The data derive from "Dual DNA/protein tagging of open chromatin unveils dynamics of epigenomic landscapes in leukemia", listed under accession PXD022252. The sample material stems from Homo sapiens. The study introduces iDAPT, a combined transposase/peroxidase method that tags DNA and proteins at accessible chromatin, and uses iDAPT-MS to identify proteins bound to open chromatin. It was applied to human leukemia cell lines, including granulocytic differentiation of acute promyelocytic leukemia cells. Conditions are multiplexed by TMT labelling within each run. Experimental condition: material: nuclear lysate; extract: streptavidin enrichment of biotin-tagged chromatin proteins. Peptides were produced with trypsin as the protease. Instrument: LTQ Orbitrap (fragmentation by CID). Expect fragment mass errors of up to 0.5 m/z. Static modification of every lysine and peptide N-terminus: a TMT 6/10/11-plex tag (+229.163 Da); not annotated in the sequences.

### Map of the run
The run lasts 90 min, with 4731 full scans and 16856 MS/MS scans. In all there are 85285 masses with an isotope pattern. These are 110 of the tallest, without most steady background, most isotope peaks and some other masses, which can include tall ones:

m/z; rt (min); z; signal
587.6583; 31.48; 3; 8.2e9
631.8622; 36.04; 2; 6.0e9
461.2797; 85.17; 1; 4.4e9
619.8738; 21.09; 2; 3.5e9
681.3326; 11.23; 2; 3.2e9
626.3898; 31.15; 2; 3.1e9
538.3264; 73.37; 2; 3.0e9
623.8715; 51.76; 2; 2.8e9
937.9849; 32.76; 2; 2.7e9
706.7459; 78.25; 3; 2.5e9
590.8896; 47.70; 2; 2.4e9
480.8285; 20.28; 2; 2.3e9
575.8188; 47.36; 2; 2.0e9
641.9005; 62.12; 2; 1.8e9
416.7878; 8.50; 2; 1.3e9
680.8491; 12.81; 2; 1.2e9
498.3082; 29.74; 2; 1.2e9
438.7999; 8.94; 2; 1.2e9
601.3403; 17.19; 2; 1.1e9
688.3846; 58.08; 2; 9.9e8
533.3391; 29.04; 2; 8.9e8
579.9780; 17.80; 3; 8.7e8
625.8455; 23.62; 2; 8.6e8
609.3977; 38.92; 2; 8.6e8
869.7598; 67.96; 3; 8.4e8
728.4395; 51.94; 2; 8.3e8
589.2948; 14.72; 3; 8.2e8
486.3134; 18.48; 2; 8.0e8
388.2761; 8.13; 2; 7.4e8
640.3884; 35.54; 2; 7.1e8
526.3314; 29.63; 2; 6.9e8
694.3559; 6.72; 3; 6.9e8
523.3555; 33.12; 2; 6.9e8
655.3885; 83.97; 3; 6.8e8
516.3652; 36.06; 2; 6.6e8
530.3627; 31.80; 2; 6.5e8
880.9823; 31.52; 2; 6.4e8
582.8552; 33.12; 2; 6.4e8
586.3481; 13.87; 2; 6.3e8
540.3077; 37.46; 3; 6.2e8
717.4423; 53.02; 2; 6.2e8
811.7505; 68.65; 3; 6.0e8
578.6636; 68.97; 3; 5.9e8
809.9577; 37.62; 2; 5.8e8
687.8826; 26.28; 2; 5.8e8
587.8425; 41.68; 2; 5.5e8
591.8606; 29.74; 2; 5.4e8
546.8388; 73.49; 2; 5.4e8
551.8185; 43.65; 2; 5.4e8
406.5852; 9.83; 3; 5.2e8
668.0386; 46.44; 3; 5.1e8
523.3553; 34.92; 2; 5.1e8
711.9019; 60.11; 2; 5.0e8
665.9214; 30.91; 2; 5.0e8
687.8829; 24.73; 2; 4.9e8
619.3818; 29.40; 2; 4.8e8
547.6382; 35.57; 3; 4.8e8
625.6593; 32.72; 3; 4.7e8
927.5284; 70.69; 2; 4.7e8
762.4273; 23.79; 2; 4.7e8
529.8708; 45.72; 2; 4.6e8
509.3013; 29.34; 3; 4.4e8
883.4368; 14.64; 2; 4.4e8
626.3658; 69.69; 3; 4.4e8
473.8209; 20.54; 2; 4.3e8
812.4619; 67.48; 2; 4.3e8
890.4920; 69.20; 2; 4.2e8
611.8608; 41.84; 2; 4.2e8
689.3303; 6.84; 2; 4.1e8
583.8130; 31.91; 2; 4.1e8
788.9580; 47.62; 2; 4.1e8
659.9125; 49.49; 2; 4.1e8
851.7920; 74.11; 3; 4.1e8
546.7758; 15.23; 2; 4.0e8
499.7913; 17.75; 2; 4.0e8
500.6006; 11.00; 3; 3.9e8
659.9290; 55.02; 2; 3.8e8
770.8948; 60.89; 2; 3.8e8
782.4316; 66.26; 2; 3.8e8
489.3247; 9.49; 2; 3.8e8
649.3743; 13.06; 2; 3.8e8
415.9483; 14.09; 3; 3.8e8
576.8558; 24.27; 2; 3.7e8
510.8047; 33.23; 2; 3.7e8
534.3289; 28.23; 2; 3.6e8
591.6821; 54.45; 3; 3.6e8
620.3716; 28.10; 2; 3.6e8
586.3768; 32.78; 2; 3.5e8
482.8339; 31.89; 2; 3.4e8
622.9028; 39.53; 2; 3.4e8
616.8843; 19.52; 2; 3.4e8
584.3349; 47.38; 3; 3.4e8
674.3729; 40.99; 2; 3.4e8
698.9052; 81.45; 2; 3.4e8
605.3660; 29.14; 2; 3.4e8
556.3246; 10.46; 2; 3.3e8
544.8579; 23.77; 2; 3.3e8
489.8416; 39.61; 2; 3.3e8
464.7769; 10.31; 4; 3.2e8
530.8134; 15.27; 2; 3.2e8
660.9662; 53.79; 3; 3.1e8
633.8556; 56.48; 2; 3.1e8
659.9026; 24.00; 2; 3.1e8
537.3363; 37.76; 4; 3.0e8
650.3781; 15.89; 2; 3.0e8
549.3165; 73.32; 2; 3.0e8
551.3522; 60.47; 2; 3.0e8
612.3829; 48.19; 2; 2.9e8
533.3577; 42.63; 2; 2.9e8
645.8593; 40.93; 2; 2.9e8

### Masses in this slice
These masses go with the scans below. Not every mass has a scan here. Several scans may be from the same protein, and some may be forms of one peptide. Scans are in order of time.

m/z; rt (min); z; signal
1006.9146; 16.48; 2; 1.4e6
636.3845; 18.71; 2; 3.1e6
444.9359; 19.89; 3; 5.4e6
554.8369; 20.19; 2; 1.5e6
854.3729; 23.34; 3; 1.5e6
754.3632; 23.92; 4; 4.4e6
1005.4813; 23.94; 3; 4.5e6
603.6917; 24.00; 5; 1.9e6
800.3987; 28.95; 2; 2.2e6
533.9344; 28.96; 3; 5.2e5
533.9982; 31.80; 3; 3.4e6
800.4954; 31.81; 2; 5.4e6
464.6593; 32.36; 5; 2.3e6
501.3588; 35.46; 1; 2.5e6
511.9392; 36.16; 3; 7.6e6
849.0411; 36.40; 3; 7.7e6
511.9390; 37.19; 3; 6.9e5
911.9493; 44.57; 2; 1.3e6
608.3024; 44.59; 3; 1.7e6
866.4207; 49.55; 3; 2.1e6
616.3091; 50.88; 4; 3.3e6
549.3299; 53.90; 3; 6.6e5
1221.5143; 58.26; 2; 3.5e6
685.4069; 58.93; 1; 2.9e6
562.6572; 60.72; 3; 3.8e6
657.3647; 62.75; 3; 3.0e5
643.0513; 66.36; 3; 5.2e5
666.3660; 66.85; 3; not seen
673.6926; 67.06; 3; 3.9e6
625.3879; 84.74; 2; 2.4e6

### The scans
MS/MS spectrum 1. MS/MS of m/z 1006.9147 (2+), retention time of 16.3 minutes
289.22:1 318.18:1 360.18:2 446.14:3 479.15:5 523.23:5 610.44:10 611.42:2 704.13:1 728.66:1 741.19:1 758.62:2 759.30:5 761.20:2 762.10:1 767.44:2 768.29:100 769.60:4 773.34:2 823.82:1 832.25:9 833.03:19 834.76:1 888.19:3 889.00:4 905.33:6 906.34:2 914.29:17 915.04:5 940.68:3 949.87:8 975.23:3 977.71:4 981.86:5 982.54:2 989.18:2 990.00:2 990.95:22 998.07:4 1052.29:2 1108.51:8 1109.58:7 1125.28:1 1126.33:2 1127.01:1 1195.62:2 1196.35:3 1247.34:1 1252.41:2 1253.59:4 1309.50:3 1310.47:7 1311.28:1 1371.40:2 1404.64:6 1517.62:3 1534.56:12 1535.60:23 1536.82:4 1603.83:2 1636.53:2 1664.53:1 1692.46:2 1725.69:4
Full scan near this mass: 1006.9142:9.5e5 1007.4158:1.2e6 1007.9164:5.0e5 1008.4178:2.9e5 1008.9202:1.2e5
Ions assigned: -
Sequences that fit: unknown

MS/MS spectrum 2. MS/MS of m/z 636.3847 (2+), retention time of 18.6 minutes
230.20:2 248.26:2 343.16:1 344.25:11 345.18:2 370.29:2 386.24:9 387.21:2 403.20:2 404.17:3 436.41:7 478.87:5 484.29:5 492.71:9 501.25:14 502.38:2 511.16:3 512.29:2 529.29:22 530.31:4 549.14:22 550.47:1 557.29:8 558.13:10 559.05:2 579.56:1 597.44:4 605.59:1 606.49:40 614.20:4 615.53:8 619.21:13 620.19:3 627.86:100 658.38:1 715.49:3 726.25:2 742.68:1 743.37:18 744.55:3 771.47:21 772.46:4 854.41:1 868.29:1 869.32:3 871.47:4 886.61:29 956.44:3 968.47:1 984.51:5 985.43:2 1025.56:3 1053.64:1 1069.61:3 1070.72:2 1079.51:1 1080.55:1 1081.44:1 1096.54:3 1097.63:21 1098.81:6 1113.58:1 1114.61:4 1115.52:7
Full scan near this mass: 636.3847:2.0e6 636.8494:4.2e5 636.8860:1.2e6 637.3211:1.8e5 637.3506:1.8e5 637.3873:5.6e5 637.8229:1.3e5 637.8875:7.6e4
Ions assigned: 529.29 -> y4, 771.47 -> y6 +IE, 886.61 -> y7 +D, 386.24 -> b1 +R, 501.25 -> b2 +D, 743.37 -> b4 +IE, 871.47 -> b5 +Q, 984.51 -> b6 +I, 492.71 -> b6²⁺, 1097.63 -> b7 +I, 484.29 -> b2-NH3, 597.44 -> b3-NH3, 715.49 -> a4, 1069.61 -> a7, 387.21 -> b1+i, 502.38 -> b2+i, 530.31 -> y4+i, 744.55 -> b4+i, 772.46 -> y6+i, 985.43 -> b6+i, 1098.81 -> b7+i
Sequences that fit: {"RDIEQIIR": "very high, 99%"}
From: NF-kappa-B-repressing factor (NKRF, O15226)

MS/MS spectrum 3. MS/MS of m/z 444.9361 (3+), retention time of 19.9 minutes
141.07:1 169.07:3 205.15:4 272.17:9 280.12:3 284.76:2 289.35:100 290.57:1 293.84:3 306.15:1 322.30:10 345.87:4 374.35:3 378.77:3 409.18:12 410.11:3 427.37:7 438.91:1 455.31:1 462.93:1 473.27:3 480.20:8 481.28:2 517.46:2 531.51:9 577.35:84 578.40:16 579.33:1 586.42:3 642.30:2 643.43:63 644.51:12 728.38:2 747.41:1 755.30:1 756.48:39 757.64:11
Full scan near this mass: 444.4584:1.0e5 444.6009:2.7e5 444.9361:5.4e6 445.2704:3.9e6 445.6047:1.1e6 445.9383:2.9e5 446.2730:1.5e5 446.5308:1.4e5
Ions assigned: 272.17 -> y2 +PR, 409.18 -> y3 +H, 205.15 -> y3²⁺, 480.20 -> y4 +A, 577.35 -> y5 +P, 289.35 -> y5²⁺, 345.87 -> y6²⁺ +L, 747.41 -> y7 +G, 374.35 -> y7²⁺, 473.27 -> b3 +VGS, 586.42 -> b4 +L, 643.43 -> b5 +G, 322.30 -> b5²⁺, 756.48 -> b6 +L, 378.77 -> b6²⁺, 427.37 -> b7²⁺ +P, 531.51 -> b9²⁺ +AH, 280.12 -> y5-H2O²⁺, 410.11 -> y3+i, 481.28 -> y4+i, 578.40 -> y5+i, 644.51 -> b5+i, 757.64 -> b6+i
Sequences that fit: {"VGSLGLPAHPR": "very high, 99%"}
From: Golgin subfamily A member 3 (GOLGA3, Q08378)

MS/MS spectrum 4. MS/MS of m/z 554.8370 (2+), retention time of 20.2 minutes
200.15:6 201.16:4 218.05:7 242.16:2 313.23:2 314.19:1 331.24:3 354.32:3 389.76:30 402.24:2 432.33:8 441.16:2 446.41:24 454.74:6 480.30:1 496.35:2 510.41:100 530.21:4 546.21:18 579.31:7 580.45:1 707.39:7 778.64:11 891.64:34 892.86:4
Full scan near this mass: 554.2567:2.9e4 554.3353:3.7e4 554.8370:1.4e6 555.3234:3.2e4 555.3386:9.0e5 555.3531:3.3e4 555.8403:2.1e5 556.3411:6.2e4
Ions assigned: 218.05 -> y2 +QA, 331.24 -> y3 +L, 530.21 -> y5 +QA, 480.30 -> b2 +HL, 579.31 -> b3 +V, 707.39 -> b4 +Q, 354.32 -> b4²⁺, 778.64 -> b5 +A, 389.76 -> b5²⁺, 891.64 -> b6 +L, 446.41 -> b6²⁺, 510.41 -> b7²⁺ +Q, 200.15 -> y2-H2O, 580.45 -> b3+i
Sequences that fit: {"HLVQALQA": "very high, 99%"}
From: Golgin subfamily A member 3 (GOLGA3, Q08378)

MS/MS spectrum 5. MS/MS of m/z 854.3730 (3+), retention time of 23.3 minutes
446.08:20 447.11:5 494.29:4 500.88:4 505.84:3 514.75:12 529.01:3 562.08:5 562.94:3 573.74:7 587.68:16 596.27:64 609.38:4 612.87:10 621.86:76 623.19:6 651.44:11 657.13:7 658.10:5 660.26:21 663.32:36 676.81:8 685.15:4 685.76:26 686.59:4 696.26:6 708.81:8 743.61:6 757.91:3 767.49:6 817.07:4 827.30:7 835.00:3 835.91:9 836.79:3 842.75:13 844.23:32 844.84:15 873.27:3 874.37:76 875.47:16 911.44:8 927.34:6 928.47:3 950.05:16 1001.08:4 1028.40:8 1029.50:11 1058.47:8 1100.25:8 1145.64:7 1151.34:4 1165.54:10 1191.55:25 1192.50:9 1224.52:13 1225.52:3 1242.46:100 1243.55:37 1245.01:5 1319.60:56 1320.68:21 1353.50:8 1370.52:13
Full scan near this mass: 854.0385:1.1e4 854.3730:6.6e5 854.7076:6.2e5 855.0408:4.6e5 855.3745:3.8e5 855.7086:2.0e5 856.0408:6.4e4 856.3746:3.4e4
Ions assigned: 494.29 -> y4, 609.38 -> y5 +D, 696.26 -> y6 +S, 911.44 -> y8 +NT, 1058.47 -> y9 +M[Oxidation], 1242.46 -> y11 +PS, 621.86 -> y11²⁺, 1370.52 -> y12 +Q, 685.76 -> y12²⁺, 767.49 -> y13²⁺ +Y, 844.23 -> y15²⁺ +PG, 950.05 -> y17²⁺ +PN, 663.32 -> b4, 874.37 -> b6 +PN, 1028.40 -> b8 +PG, 514.75 -> b8²⁺, 1191.55 -> b9 +Y, 596.27 -> b9²⁺, 1319.60 -> b10 +Q, 660.26 -> b10²⁺, 708.81 -> b11²⁺ +P, 1165.54 -> b19²⁺, 612.87 -> y11-H2O²⁺, 1353.50 -> y12-NH3, 676.81 -> y12-H2O²⁺, 651.44 -> b10-H2O²⁺, 875.47 -> b6+i, 1192.50 -> b9+i, 1243.55 -> y11+i, 1320.68 -> b10+i
Sequences that fit: {"NSMTPNPGYQPSM[Oxidation]NTSDMMGR": "very high, 98%"}
From: AT-rich interactive domain-containing protein 1A (ARID1A, O14497)

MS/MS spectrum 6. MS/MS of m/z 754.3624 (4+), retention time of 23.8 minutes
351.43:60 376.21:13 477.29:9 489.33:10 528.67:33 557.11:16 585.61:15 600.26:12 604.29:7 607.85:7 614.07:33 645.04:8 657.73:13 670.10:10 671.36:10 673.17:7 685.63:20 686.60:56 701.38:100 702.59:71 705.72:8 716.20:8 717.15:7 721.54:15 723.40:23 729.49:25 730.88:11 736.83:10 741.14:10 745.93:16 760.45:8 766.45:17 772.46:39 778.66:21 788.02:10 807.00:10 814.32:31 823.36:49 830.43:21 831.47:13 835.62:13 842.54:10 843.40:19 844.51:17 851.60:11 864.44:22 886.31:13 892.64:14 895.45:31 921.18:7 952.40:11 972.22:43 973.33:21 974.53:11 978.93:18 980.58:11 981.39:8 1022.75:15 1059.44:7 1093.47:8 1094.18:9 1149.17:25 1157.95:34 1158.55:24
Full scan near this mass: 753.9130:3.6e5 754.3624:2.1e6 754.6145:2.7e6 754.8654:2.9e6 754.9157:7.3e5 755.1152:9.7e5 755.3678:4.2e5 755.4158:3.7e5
Ions assigned: 376.21 -> y1 +K, 489.33 -> y2 +L, 604.29 -> y3 +D, 701.38 -> y4 +P, 351.43 -> y4²⁺, 830.43 -> y5 +E, 614.07 -> y11²⁺, 807.00 -> y17²⁺, 835.62 -> y18²⁺ +G, 892.64 -> y20²⁺ +GG, 921.18 -> y21²⁺ +G, 978.93 -> y22²⁺ +N[Deamidated], 600.26 -> b3 +ELQ, 772.46 -> b5 +DG, 843.40 -> b6 +A, 1059.44 -> b8 +ES, 673.17 -> b12²⁺, 823.36 -> b17²⁺, 851.60 -> b18²⁺ +G, 952.40 -> b21²⁺ +SGG, 980.58 -> b22²⁺ +G, 1093.47 -> b25²⁺ +PGA, 1157.95 -> b26²⁺ +E, 831.47 -> y5+i
Sequences that fit: {"ELQDGAESN[Deamidated]GGGGGGGAGSGGGPGAEPDLK": "high, 85%", "other": "very low, 15%"}
From: AT-rich interactive domain-containing protein 1A (ARID1A, O14497)

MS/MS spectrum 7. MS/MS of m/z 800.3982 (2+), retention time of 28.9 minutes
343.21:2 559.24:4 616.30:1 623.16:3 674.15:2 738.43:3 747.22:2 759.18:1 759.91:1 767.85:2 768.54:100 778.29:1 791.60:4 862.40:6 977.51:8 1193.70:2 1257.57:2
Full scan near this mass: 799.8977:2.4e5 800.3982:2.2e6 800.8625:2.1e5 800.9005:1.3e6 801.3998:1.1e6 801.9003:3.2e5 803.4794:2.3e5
Ions assigned: 623.16 -> y5, 738.43 -> y6 +D, 1257.57 -> y11, 343.21 -> b1 +I, 616.30 -> b4 +TAT, 862.40 -> b6 +MD, 977.51 -> b7 +D, 791.60 -> parent-H2O²⁺
Sequences that fit: {"ITATMDDM[Oxidation]LSTR": "high, 90%"}
From: AT-rich interactive domain-containing protein 1A (ARID1A, O14497)

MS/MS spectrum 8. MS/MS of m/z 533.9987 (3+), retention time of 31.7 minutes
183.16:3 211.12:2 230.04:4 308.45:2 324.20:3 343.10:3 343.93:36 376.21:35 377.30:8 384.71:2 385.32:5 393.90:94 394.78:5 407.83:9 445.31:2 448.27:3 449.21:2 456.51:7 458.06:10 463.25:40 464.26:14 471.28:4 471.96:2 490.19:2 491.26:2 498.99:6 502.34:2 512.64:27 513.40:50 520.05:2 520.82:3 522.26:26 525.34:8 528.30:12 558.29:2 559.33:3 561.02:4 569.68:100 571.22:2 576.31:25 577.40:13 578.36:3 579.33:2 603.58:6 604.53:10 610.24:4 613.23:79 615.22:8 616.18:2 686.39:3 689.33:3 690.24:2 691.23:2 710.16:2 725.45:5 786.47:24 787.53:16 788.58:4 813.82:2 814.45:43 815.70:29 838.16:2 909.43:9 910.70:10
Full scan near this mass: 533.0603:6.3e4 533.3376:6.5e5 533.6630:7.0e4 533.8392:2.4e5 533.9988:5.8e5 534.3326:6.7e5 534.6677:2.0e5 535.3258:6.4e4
Ions assigned: 376.21 -> y1 +K, 463.25 -> y2 +S, 393.90 -> y5²⁺ +VQP, 458.06 -> y6²⁺ +Q, 522.26 -> y7²⁺ +Q, 520.82 -> b7²⁺, 569.68 -> b8²⁺ +P, 613.23 -> b9²⁺ +S, 513.40 -> y7-H2O²⁺, 528.30 -> parent-H2O³⁺, 377.30 -> y1+i, 464.26 -> y2+i
Sequences that fit: {"IITQQVQPSK": "high, 90%"}
From: BRCA2-interacting transcriptional repressor EMSY (EMSY, Q7Z589)

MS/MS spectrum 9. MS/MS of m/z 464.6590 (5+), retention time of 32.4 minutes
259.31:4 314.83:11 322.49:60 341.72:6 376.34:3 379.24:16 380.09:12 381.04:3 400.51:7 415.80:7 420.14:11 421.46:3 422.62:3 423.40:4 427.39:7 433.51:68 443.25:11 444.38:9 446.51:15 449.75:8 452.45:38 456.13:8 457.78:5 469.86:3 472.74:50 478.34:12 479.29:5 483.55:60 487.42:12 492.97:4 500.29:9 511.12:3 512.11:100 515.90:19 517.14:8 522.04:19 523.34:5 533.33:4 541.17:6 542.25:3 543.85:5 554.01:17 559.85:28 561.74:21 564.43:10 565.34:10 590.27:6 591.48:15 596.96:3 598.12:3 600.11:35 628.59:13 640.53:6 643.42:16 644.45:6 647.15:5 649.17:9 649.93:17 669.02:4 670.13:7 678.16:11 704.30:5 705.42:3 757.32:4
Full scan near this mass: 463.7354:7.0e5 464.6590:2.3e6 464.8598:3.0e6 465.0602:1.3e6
Ions assigned: 376.34 -> y1 +K, 433.51 -> y2 +G, 643.42 -> y4 +PL, 322.49 -> y4²⁺, 483.55 -> y7²⁺ +PPQ, 512.11 -> y8²⁺ +G, 596.96 -> y10²⁺ +AV, 443.25 -> b3 +AAA, 500.29 -> b4 +G, 628.59 -> b5 +Q, 564.43 -> b10²⁺, 600.11 -> b11²⁺ +A, 678.16 -> b13²⁺ +VG, 644.45 -> y4+i
Sequences that fit: {"AAAGQESEGPAVGPPQPLGK": "very high, 99%"}
From: AT-rich interactive domain-containing protein 1A (ARID1A, O14497)

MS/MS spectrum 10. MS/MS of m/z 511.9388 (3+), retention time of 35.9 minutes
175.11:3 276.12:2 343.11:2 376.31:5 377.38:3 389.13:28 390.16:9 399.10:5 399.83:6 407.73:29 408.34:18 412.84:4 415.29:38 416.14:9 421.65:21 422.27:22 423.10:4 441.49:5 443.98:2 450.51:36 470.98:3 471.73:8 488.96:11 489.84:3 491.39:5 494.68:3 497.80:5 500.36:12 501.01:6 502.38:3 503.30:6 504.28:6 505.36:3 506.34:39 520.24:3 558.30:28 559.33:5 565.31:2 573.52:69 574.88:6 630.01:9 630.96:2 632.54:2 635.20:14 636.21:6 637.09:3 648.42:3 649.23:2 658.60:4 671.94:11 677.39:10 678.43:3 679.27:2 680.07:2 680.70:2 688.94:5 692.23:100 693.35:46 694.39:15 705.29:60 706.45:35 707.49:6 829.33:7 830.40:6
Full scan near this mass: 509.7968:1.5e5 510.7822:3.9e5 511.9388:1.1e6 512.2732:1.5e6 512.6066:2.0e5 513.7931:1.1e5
Ions assigned: 175.11 -> y1 +R, 276.12 -> y2 +T, 389.13 -> y3 +L, 504.28 -> y4 +D, 635.20 -> y5 +M, 692.23 -> y6 +G, 829.33 -> y7 +H, 415.29 -> y7²⁺, 488.96 -> y8²⁺ +F, 343.11 -> b1 +L, 558.30 -> b3 +TN, 705.29 -> b4 +F, 421.65 -> b5²⁺ +H, 450.51 -> b6²⁺ +G, 573.52 -> b8²⁺ +MD, 630.01 -> b9²⁺ +L, 677.39 -> a4, 390.16 -> y3+i, 559.33 -> b3+i, 636.21 -> y5+i, 693.35 -> y6+i, 706.45 -> b4+i
Sequences that fit: {"LTNFHGMDLTR": "very high, 99%"}
From: Small ribosomal subunit protein eS1 (RPS3A, P61247)

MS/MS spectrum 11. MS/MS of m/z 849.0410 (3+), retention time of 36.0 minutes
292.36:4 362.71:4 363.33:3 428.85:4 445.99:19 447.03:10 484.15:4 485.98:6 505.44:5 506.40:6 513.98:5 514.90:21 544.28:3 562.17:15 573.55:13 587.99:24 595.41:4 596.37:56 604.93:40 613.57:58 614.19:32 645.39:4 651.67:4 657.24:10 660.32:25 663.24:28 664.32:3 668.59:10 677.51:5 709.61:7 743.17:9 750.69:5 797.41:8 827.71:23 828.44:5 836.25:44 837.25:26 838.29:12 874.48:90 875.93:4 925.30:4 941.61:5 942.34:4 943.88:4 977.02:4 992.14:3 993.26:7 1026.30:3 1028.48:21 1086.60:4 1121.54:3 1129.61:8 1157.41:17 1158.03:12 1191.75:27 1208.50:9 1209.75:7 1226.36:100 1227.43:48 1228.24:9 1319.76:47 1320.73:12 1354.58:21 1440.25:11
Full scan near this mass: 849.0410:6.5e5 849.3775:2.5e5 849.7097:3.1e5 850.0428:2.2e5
Compared with scan 5, the neutral mass is about 16.00 Da lighter. Shared peaks include that scan's b4, b6, b8, b8²⁺, b9, b9²⁺, b10 and b10²⁺. Shifted by that mass, divided by the ion's charge: scan 5's b19²⁺ to 1157.41, y11 to 1226.36, y11²⁺ to 613.57, y12 to 1354.58, y15²⁺ to 836.25.
Ions assigned: 363.33 -> y3 +MGR, 797.41 -> y7, 1129.61 -> y10 +SMN, 1226.36 -> y11 +P, 613.57 -> y11²⁺, 1354.58 -> y12 +Q, 836.25 -> y15²⁺ +PGY, 562.17 -> b3 +NSM, 663.24 -> b4 +T, 874.48 -> b6 +PN, 1028.48 -> b8 +PG, 514.90 -> b8²⁺, 1191.75 -> b9 +Y, 596.37 -> b9²⁺, 1319.76 -> b10 +Q, 660.32 -> b10²⁺, 1157.41 -> b19²⁺, 1208.50 -> y11-H2O, 604.93 -> y11-H2O²⁺, 544.28 -> b3-H2O, 645.39 -> b4-H2O, 664.32 -> b4+i, 1227.43 -> y11+i, 1320.73 -> b10+i
Sequences that fit: {"NSMTPNPGYQPSMNTSDMMGR": "high, 90%"}
From: AT-rich interactive domain-containing protein 1A (ARID1A, O14497)

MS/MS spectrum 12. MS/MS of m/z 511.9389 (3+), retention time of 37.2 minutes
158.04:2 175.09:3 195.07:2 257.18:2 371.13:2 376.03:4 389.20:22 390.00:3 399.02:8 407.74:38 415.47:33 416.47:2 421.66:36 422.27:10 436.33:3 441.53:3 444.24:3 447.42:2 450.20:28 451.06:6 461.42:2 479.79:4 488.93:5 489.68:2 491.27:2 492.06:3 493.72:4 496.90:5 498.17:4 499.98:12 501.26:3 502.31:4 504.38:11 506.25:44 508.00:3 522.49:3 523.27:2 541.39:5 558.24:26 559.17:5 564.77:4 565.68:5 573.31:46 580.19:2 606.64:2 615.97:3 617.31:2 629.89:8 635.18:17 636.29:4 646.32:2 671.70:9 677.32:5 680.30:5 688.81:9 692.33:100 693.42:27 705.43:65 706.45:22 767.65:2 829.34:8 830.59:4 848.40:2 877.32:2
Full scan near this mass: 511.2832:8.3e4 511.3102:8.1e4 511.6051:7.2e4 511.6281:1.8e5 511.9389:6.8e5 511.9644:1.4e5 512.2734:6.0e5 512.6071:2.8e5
The same precursor as scan 10. Shared peaks include that scan's y1, y3, y4, y5, y6, y7, y7²⁺ and y8²⁺.
Ions assigned: 175.09 -> y1 +R, 389.20 -> y3 +LT, 504.38 -> y4 +D, 635.18 -> y5 +M, 692.33 -> y6 +G, 829.34 -> y7 +H, 415.47 -> y7²⁺, 488.93 -> y8²⁺ +F, 444.24 -> b2 +LT, 558.24 -> b3 +N, 705.43 -> b4 +F, 421.66 -> b5²⁺ +H, 450.20 -> b6²⁺ +G, 573.31 -> b8²⁺ +MD, 629.89 -> b9²⁺ +L, 680.30 -> b10²⁺ +T, 158.04 -> y1-NH3, 671.70 -> b10-H2O²⁺ or b10-NH3²⁺, 506.25 -> parent-H2O³⁺, 559.17 -> b3+i, 636.29 -> y5+i, 693.42 -> y6+i, 706.45 -> b4+i
Sequences that fit: {"LTNFHGMDLTR": "very high, 99%"}
From: Small ribosomal subunit protein eS1 (RPS3A, P61247)

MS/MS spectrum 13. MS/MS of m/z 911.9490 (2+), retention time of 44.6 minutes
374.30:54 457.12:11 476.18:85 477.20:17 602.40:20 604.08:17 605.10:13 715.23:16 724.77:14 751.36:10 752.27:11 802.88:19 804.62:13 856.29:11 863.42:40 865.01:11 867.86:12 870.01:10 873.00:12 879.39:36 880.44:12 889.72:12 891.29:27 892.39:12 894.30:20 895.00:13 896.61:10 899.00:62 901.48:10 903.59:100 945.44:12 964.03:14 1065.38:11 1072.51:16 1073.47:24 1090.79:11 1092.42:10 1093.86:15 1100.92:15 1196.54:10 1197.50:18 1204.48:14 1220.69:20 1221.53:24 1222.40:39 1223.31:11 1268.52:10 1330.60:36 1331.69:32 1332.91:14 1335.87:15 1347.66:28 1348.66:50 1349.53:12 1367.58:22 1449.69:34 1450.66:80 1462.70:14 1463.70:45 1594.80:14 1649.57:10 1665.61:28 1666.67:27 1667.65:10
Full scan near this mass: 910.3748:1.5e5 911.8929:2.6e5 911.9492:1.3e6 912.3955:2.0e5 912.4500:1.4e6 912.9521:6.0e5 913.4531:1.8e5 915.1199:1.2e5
Ions assigned: 374.30 -> y3 +QAR, 602.40 -> y5 +ID, 901.48 -> y8 +GLE, 1072.51 -> y10 +GN, 1347.66 -> y12 +QF, 1462.70 -> y13 +D, 476.18 -> b2 +MD, 604.08 -> b3 +Q, 751.36 -> b4 +F, 1092.42 -> b8, 1221.53 -> b9 +E, 1449.69 -> b11 +ID, 1204.48 -> b9-NH3, 894.30 -> a6, 477.20 -> b2+i
Sequences that fit: {"MDQFGNGLEIDQAR": "very high, 99%"}
From: Exonuclease 1 (EXO1, Q9UQ84)

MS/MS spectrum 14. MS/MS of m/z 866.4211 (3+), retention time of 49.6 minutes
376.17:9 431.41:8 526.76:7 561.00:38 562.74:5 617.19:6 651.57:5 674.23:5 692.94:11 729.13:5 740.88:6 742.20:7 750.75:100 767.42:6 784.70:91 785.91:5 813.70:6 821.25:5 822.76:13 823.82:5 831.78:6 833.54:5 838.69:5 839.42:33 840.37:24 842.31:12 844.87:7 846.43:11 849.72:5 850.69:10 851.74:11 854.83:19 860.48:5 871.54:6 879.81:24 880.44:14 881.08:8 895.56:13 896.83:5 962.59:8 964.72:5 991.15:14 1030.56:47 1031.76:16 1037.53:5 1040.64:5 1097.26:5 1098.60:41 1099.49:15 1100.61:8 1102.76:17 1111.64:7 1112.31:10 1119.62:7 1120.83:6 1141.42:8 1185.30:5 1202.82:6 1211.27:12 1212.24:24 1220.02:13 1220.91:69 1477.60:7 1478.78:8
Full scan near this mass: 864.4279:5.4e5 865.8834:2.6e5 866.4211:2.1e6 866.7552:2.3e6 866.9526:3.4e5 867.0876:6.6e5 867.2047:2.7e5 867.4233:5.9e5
Ions assigned: 376.17 -> y1 +K, 651.57 -> y3 +FQ, 839.42 -> y5 +ST, 561.00 -> y8²⁺ +GSD[Cation:Na], 784.70 -> y12²⁺, 842.31 -> y13²⁺ +D, 962.59 -> y15²⁺ +IQ, 991.15 -> y16²⁺ +G, 1040.64 -> y17²⁺ +V, 1141.42 -> y19²⁺ +NS, 431.41 -> b2 +SN, 617.19 -> b4 +SV, 674.23 -> b5 +G, 1030.56 -> b8 +IQD, 1477.60 -> b12, 879.81 -> b15²⁺ +GSD[Cation:Na], 1111.64 -> b19²⁺, 860.48 -> parent-H2O³⁺, 1031.76 -> b8+i
Sequences that fit: {"SNSVGIQDAFNDGSDSTFQK plus a sodium ion in place of a proton (+21.982 Da), site not determined": "high, 90%"}
From: AT-rich interactive domain-containing protein 1A (ARID1A, O14497)

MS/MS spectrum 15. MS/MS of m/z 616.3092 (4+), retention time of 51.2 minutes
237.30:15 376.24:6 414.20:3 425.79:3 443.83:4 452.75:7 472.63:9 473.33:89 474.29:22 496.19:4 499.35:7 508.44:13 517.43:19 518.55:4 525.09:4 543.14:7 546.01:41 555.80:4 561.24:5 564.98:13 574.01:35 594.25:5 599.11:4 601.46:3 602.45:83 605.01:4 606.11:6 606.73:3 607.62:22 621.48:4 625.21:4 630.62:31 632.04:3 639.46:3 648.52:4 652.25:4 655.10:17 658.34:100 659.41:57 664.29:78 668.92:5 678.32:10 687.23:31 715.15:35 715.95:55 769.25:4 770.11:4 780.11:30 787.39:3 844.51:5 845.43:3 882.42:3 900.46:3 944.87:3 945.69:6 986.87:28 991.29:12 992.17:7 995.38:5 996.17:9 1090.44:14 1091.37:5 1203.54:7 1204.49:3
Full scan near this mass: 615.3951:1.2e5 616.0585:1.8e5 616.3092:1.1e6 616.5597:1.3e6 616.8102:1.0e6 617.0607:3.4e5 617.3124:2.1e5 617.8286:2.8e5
Ions assigned: 376.24 -> y1 +K, 473.33 -> y2 +P, 237.30 -> y2²⁺, 452.75 -> y6²⁺, 574.01 -> y8²⁺ +LE, 630.62 -> y9²⁺ +I, 687.23 -> y10²⁺ +I, 991.29 -> b7, 1090.44 -> b8 +V, 546.01 -> b8²⁺, 1203.54 -> b9 +I, 602.45 -> b9²⁺, 715.15 -> b11²⁺ +IL, 780.11 -> b12²⁺ +E, 844.51 -> b13²⁺ +E, 517.43 -> y7²⁺ or b3, 678.32 -> y10-H2O²⁺ or y10-NH3²⁺, 986.87 -> b16-H2O²⁺ or b16-NH3²⁺, 474.29 -> y2+i, 992.17 -> b7+i, 1091.37 -> b8+i, 1204.49 -> b9+i
Sequences that fit: {"GDDDDEDVIILEENSTPK": "very high, 99%"}
From: MORC family CW-type zinc finger protein 3 (MORC3, Q14149)

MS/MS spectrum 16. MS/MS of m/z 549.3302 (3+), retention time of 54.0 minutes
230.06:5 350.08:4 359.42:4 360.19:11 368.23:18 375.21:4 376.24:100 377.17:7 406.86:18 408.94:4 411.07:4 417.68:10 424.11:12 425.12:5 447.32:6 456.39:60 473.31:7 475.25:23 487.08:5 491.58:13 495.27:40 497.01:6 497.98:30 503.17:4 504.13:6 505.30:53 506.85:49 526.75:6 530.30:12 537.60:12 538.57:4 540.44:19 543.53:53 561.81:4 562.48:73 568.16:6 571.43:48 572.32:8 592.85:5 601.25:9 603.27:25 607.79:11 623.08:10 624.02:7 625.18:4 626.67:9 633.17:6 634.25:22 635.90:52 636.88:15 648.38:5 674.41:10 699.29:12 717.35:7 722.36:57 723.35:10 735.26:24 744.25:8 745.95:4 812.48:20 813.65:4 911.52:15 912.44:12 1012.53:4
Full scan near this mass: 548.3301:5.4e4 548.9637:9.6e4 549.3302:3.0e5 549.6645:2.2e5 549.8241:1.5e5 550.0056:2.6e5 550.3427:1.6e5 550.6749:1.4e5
Ions assigned: 376.24 -> y1 +K, 505.30 -> y2 +E, 634.25 -> y3 +E, 735.26 -> y4 +T, 368.23 -> y4²⁺, 417.68 -> y5²⁺ +V, 473.31 -> b2 +N[Deamidated]Q, 699.29 -> b4 +LL, 812.48 -> b5 +L, 406.86 -> b5²⁺, 911.52 -> b6 +V, 456.39 -> b6²⁺, 1012.53 -> b7 +T, 506.85 -> b7²⁺, 571.43 -> b8²⁺ +E, 635.90 -> b9²⁺ +E, 717.35 -> y4-H2O, 447.32 -> b6-H2O²⁺, 497.98 -> b7-H2O²⁺, 562.48 -> b8-H2O²⁺, 543.53 -> parent-H2O³⁺, 377.17 -> y1+i, 813.65 -> b5+i
Sequences that fit: {"N[Deamidated]QLLLVTEEK": "high, 85%", "NQ[Deamidated]LLLVTEEK": "very low, 15%"}
The fragments leave the site open.
From: MORC family CW-type zinc finger protein 3 (MORC3, Q14149)

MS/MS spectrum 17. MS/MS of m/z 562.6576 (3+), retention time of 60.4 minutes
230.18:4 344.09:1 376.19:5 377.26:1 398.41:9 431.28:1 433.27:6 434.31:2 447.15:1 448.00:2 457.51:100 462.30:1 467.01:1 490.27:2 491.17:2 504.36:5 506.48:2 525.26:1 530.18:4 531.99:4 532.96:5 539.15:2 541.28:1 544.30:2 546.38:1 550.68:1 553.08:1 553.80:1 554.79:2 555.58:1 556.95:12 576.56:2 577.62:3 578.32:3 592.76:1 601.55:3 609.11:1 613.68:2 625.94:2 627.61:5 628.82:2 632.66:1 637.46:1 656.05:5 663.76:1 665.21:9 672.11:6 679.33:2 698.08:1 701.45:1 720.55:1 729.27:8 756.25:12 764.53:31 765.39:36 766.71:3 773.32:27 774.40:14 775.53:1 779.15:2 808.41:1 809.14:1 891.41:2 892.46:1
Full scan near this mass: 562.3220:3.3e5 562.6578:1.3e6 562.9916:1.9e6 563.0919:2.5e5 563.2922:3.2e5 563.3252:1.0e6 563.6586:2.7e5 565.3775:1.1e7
Ions assigned: 376.19 -> y1 +K, 433.27 -> y2 +G, 679.33 -> y4 +FV, 672.11 -> y11²⁺, 398.41 -> b6²⁺, 504.36 -> b8²⁺ +VL, 656.05 -> b11²⁺ +FVG, 556.95 -> parent-H2O³⁺, 377.26 -> y1+i, 434.31 -> y2+i
Sequences that fit: {"NSLGGDVLFVGK, carrying a sodium ion in place of a proton (+21.982 Da) at an undetermined site": "low, 40%", "other": "low, 60%"}
From: 5'-3' exoribonuclease 2 (XRN2, Q9H0D6), if the peptide is right

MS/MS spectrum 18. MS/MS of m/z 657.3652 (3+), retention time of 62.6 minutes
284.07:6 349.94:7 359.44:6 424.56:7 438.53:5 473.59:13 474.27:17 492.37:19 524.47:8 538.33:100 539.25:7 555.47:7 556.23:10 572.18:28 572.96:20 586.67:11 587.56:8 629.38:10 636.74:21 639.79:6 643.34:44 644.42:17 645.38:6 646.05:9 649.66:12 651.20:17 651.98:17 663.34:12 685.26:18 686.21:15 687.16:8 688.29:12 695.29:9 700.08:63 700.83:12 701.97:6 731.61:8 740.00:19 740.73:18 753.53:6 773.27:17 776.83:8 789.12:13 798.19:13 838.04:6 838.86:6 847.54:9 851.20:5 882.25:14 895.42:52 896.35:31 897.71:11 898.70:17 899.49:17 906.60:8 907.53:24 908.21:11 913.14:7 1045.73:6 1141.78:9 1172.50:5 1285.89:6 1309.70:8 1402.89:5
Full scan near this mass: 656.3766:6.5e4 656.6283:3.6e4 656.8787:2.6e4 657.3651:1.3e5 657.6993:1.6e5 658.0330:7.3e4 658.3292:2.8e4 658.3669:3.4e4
Ions assigned: 572.18 -> y4, 685.26 -> y5 +L, 895.42 -> y7 +PL, 740.00 -> y13²⁺, 473.59 -> b7²⁺, 538.33 -> b8²⁺ +E, 1172.50 -> b9 +P, 586.67 -> b9²⁺, 643.34 -> b10²⁺ +L, 700.08 -> b11²⁺ +L, 898.70 -> b14²⁺ +PWN, 896.35 -> y7+i
Sequences that fit: {"FDR[Methyl]GVGAEPLLPWNR": "high, 85%", "other": "very low, 15%"}
From: 5'-3' exoribonuclease 2 (XRN2, Q9H0D6)

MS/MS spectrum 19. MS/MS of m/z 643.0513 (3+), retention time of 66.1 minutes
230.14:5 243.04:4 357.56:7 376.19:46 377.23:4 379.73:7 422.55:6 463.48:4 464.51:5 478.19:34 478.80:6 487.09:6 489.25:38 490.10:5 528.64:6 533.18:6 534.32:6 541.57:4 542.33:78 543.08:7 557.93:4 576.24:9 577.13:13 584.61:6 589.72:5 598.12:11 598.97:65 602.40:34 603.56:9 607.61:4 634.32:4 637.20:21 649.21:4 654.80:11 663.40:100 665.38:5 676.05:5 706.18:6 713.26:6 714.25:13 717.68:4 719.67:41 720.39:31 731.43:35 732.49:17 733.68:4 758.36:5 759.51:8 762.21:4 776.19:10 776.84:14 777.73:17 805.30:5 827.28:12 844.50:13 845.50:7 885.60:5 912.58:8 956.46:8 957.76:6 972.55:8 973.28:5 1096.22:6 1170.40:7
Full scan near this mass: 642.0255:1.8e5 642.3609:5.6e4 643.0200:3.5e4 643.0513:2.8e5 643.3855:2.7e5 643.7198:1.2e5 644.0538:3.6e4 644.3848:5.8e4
Ions assigned: 376.19 -> y1 +K, 489.25 -> y2 +I, 602.40 -> y3 +L, 731.43 -> y4 +E, 844.50 -> y5 +L, 972.55 -> y6 +Q, 676.05 -> y9²⁺ +HLQ, 577.13 -> b3 +AFE, 714.25 -> b4 +H, 827.28 -> b5 +L, 478.19 -> b6²⁺ +Q, 542.33 -> b7²⁺ +Q, 598.97 -> b8²⁺ +L, 663.40 -> b9²⁺ +E, 719.67 -> b10²⁺ +L, 776.84 -> b11²⁺ +I, 654.80 -> b9-NH3²⁺ or b9-H2O²⁺, 637.20 -> parent-H2O³⁺, 377.23 -> y1+i, 490.10 -> y2+i, 603.56 -> y3+i, 732.49 -> y4+i, 845.50 -> y5+i
Sequences that fit: {"AFEHLQQLELIK": "very high, 99%"}
From: Origin recognition complex subunit 4 (ORC4, O43929)

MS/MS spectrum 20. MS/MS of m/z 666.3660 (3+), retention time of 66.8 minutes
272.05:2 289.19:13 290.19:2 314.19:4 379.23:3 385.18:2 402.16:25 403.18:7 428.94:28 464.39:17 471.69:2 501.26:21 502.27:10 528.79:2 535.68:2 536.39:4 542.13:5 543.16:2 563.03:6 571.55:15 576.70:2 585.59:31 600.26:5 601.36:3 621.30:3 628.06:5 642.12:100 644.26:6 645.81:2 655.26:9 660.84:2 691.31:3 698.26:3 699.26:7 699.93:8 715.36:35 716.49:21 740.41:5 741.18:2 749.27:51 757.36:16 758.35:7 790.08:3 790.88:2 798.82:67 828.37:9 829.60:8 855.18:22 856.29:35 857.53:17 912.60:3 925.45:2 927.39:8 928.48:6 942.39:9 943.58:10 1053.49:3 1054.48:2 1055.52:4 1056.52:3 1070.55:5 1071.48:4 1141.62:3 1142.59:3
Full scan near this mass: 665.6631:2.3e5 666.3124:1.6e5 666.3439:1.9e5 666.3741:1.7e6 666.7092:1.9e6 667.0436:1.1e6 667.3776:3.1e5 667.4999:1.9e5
Ions assigned: 402.16 -> y3 +LNR, 501.26 -> y4 +V, 600.26 -> y5 +V, 715.36 -> y6 +D, 828.37 -> y7 +I, 942.39 -> y8 +N, 1070.55 -> y9 +Q, 535.68 -> y9²⁺, 1141.62 -> y10 +A, 571.55 -> y10²⁺, 644.26 -> b4, 757.36 -> b5 +L, 856.29 -> b6 +V, 428.94 -> b6²⁺, 927.39 -> b7 +A, 464.39 -> b7²⁺, 1055.52 -> b8 +Q, 585.59 -> b9²⁺ +N, 642.12 -> b10²⁺ +I, 699.26 -> b11²⁺ +D, 749.27 -> b12²⁺ +V, 798.82 -> b13²⁺ +V, 855.18 -> b14²⁺ +L, 272.05 -> y2-NH3, 385.18 -> y3-NH3, 698.26 -> y6-NH3, 1053.49 -> y9-NH3, 289.19 -> y2 or a1, 403.18 -> y3+i, 502.27 -> y4+i, 601.36 -> y5+i, 716.49 -> y6+i, 758.35 -> b5+i, 928.48 -> b7+i, 1054.48 -> y9-NH3+i, 1056.52 -> b8+i
Sequences that fit: {"SDPDLVAQNIDVVLNR": "very high, 99%"}
From: Nuclear RNA export factor 1 (NXF1, Q9UBU9)

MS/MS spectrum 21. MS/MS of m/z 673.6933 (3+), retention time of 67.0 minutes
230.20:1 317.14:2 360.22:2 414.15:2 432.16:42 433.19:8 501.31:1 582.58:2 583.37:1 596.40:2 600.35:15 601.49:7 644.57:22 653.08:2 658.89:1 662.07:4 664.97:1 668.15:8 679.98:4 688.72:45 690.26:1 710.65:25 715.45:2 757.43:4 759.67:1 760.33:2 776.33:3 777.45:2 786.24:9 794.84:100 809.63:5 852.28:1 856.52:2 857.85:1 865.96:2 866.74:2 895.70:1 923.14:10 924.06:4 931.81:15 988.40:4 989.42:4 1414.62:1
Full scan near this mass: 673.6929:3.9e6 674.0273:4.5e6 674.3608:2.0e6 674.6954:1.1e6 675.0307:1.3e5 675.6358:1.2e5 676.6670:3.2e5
Ions assigned: 600.35 -> y5, 688.72 -> y12²⁺, 794.84 -> y14²⁺ +PD, 317.14 -> b1 +S, 432.16 -> b2 +D, 757.43 -> b5 +PDL, 710.65 -> b11²⁺, 760.33 -> b12²⁺ +V, 809.63 -> b13²⁺ +V, 923.14 -> b15²⁺ +LN, 433.19 -> b2+i, 601.49 -> y5+i
Sequences that fit: {"SDPDLVAQNIDVVLNR + a sodium ion in place of a proton (+21.982 Da) (site open)": "low, 40%", "other": "low, 60%"}
From: Nuclear RNA export factor 1 (NXF1, Q9UBU9), if the peptide is right

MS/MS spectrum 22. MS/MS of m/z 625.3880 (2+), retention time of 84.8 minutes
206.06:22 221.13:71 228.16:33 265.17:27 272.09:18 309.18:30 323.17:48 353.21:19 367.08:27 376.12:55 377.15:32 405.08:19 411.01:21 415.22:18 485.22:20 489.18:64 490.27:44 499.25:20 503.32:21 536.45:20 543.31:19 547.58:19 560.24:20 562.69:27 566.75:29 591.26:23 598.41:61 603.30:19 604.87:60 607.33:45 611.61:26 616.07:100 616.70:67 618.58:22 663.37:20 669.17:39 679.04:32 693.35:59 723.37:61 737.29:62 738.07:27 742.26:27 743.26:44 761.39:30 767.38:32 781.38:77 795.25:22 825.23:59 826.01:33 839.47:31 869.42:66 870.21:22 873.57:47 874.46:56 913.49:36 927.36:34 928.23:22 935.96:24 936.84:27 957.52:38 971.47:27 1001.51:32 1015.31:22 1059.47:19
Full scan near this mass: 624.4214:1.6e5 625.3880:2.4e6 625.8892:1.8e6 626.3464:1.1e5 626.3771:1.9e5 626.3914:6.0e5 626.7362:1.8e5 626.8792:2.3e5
Ions assigned: -
Sequences that fit: none found

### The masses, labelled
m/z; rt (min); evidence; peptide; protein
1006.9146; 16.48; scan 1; unknown; -
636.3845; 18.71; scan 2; RDIEQIIR; NKRF
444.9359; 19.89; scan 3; VGSLGLPAHPR; GOLGA3
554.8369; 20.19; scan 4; HLVQALQA; GOLGA3
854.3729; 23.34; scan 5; NSMTPNPGYQPSM[Oxidation]NTSDMMGR; ARID1A
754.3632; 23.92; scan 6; ELQDGAESN[Deamidated]GGGGGGGAGSGGGPGAEPDLK; ARID1A
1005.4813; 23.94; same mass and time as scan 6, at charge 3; ELQDGAESN[Deamidated]GGGGGGGAGSGGGPGAEPDLK; ARID1A
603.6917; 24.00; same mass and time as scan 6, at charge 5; ELQDGAESN[Deamidated]GGGGGGGAGSGGGPGAEPDLK; ARID1A
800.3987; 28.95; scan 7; ITATMDDM[Oxidation]LSTR; ARID1A
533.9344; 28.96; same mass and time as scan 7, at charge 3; ITATMDDM[Oxidation]LSTR; ARID1A
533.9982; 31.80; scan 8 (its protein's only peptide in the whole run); IITQQVQPSK; EMSY (rests on one peptide)
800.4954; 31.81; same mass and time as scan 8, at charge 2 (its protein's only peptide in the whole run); IITQQVQPSK; EMSY (rests on one peptide)
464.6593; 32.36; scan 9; AAAGQESEGPAVGPPQPLGK; ARID1A
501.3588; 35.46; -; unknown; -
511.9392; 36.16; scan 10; LTNFHGMDLTR; RPS3A
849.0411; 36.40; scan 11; NSMTPNPGYQPSMNTSDMMGR; ARID1A
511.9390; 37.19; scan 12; LTNFHGMDLTR; RPS3A
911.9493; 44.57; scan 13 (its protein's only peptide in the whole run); MDQFGNGLEIDQAR; EXO1 (rests on one peptide)
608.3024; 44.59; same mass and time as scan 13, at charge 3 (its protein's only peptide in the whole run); MDQFGNGLEIDQAR; EXO1 (rests on one peptide)
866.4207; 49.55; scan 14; SNSVGIQDAFNDGSDSTFQK + a sodium ion in place of a proton (+21.982 Da) (site open); ARID1A
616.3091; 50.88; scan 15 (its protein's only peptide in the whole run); GDDDDEDVIILEENSTPK; MORC3 (rests on one peptide)
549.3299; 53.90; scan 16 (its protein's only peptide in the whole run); N[Deamidated]QLLLVTEEK (site uncertain); MORC3 (rests on one peptide)
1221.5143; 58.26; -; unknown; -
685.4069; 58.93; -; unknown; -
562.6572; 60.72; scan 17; NSLGGDVLFVGK, carrying a sodium ion in place of a proton (+21.982 Da) at an undetermined site (only a guess); XRN2, if the peptide is right
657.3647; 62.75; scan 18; FDR[Methyl]GVGAEPLLPWNR; XRN2
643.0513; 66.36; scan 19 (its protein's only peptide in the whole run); AFEHLQQLELIK; ORC4 (rests on one peptide)
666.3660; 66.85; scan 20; SDPDLVAQNIDVVLNR; NXF1
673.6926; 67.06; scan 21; SDPDLVAQNIDVVLNR with a sodium ion in place of a proton (+21.982 Da) (unlocalised) (only a guess); NXF1, if the peptide is right
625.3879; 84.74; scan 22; unknown; -

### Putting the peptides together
- Scans 3 and 4: 2 peptides of Golgin subfamily A member 3 (GOLGA3, Q08378). These scans cover residues 223-233 and 1172-1179 of its 1498 residues.
- Scans 5, 6, 7, 9, 11 and 14: 5 peptides of AT-rich interactive domain-containing protein 1A (ARID1A, O14497). These scans cover residues 52-101, 1182-1201, 1203-1223 and 1907-1918 of its 2285 residues.
- Scans 15 and 16: 2 peptides of MORC family CW-type zinc finger protein 3 (MORC3, Q14149). These scans cover residues 570-587 and 701-710 of its 939 residues.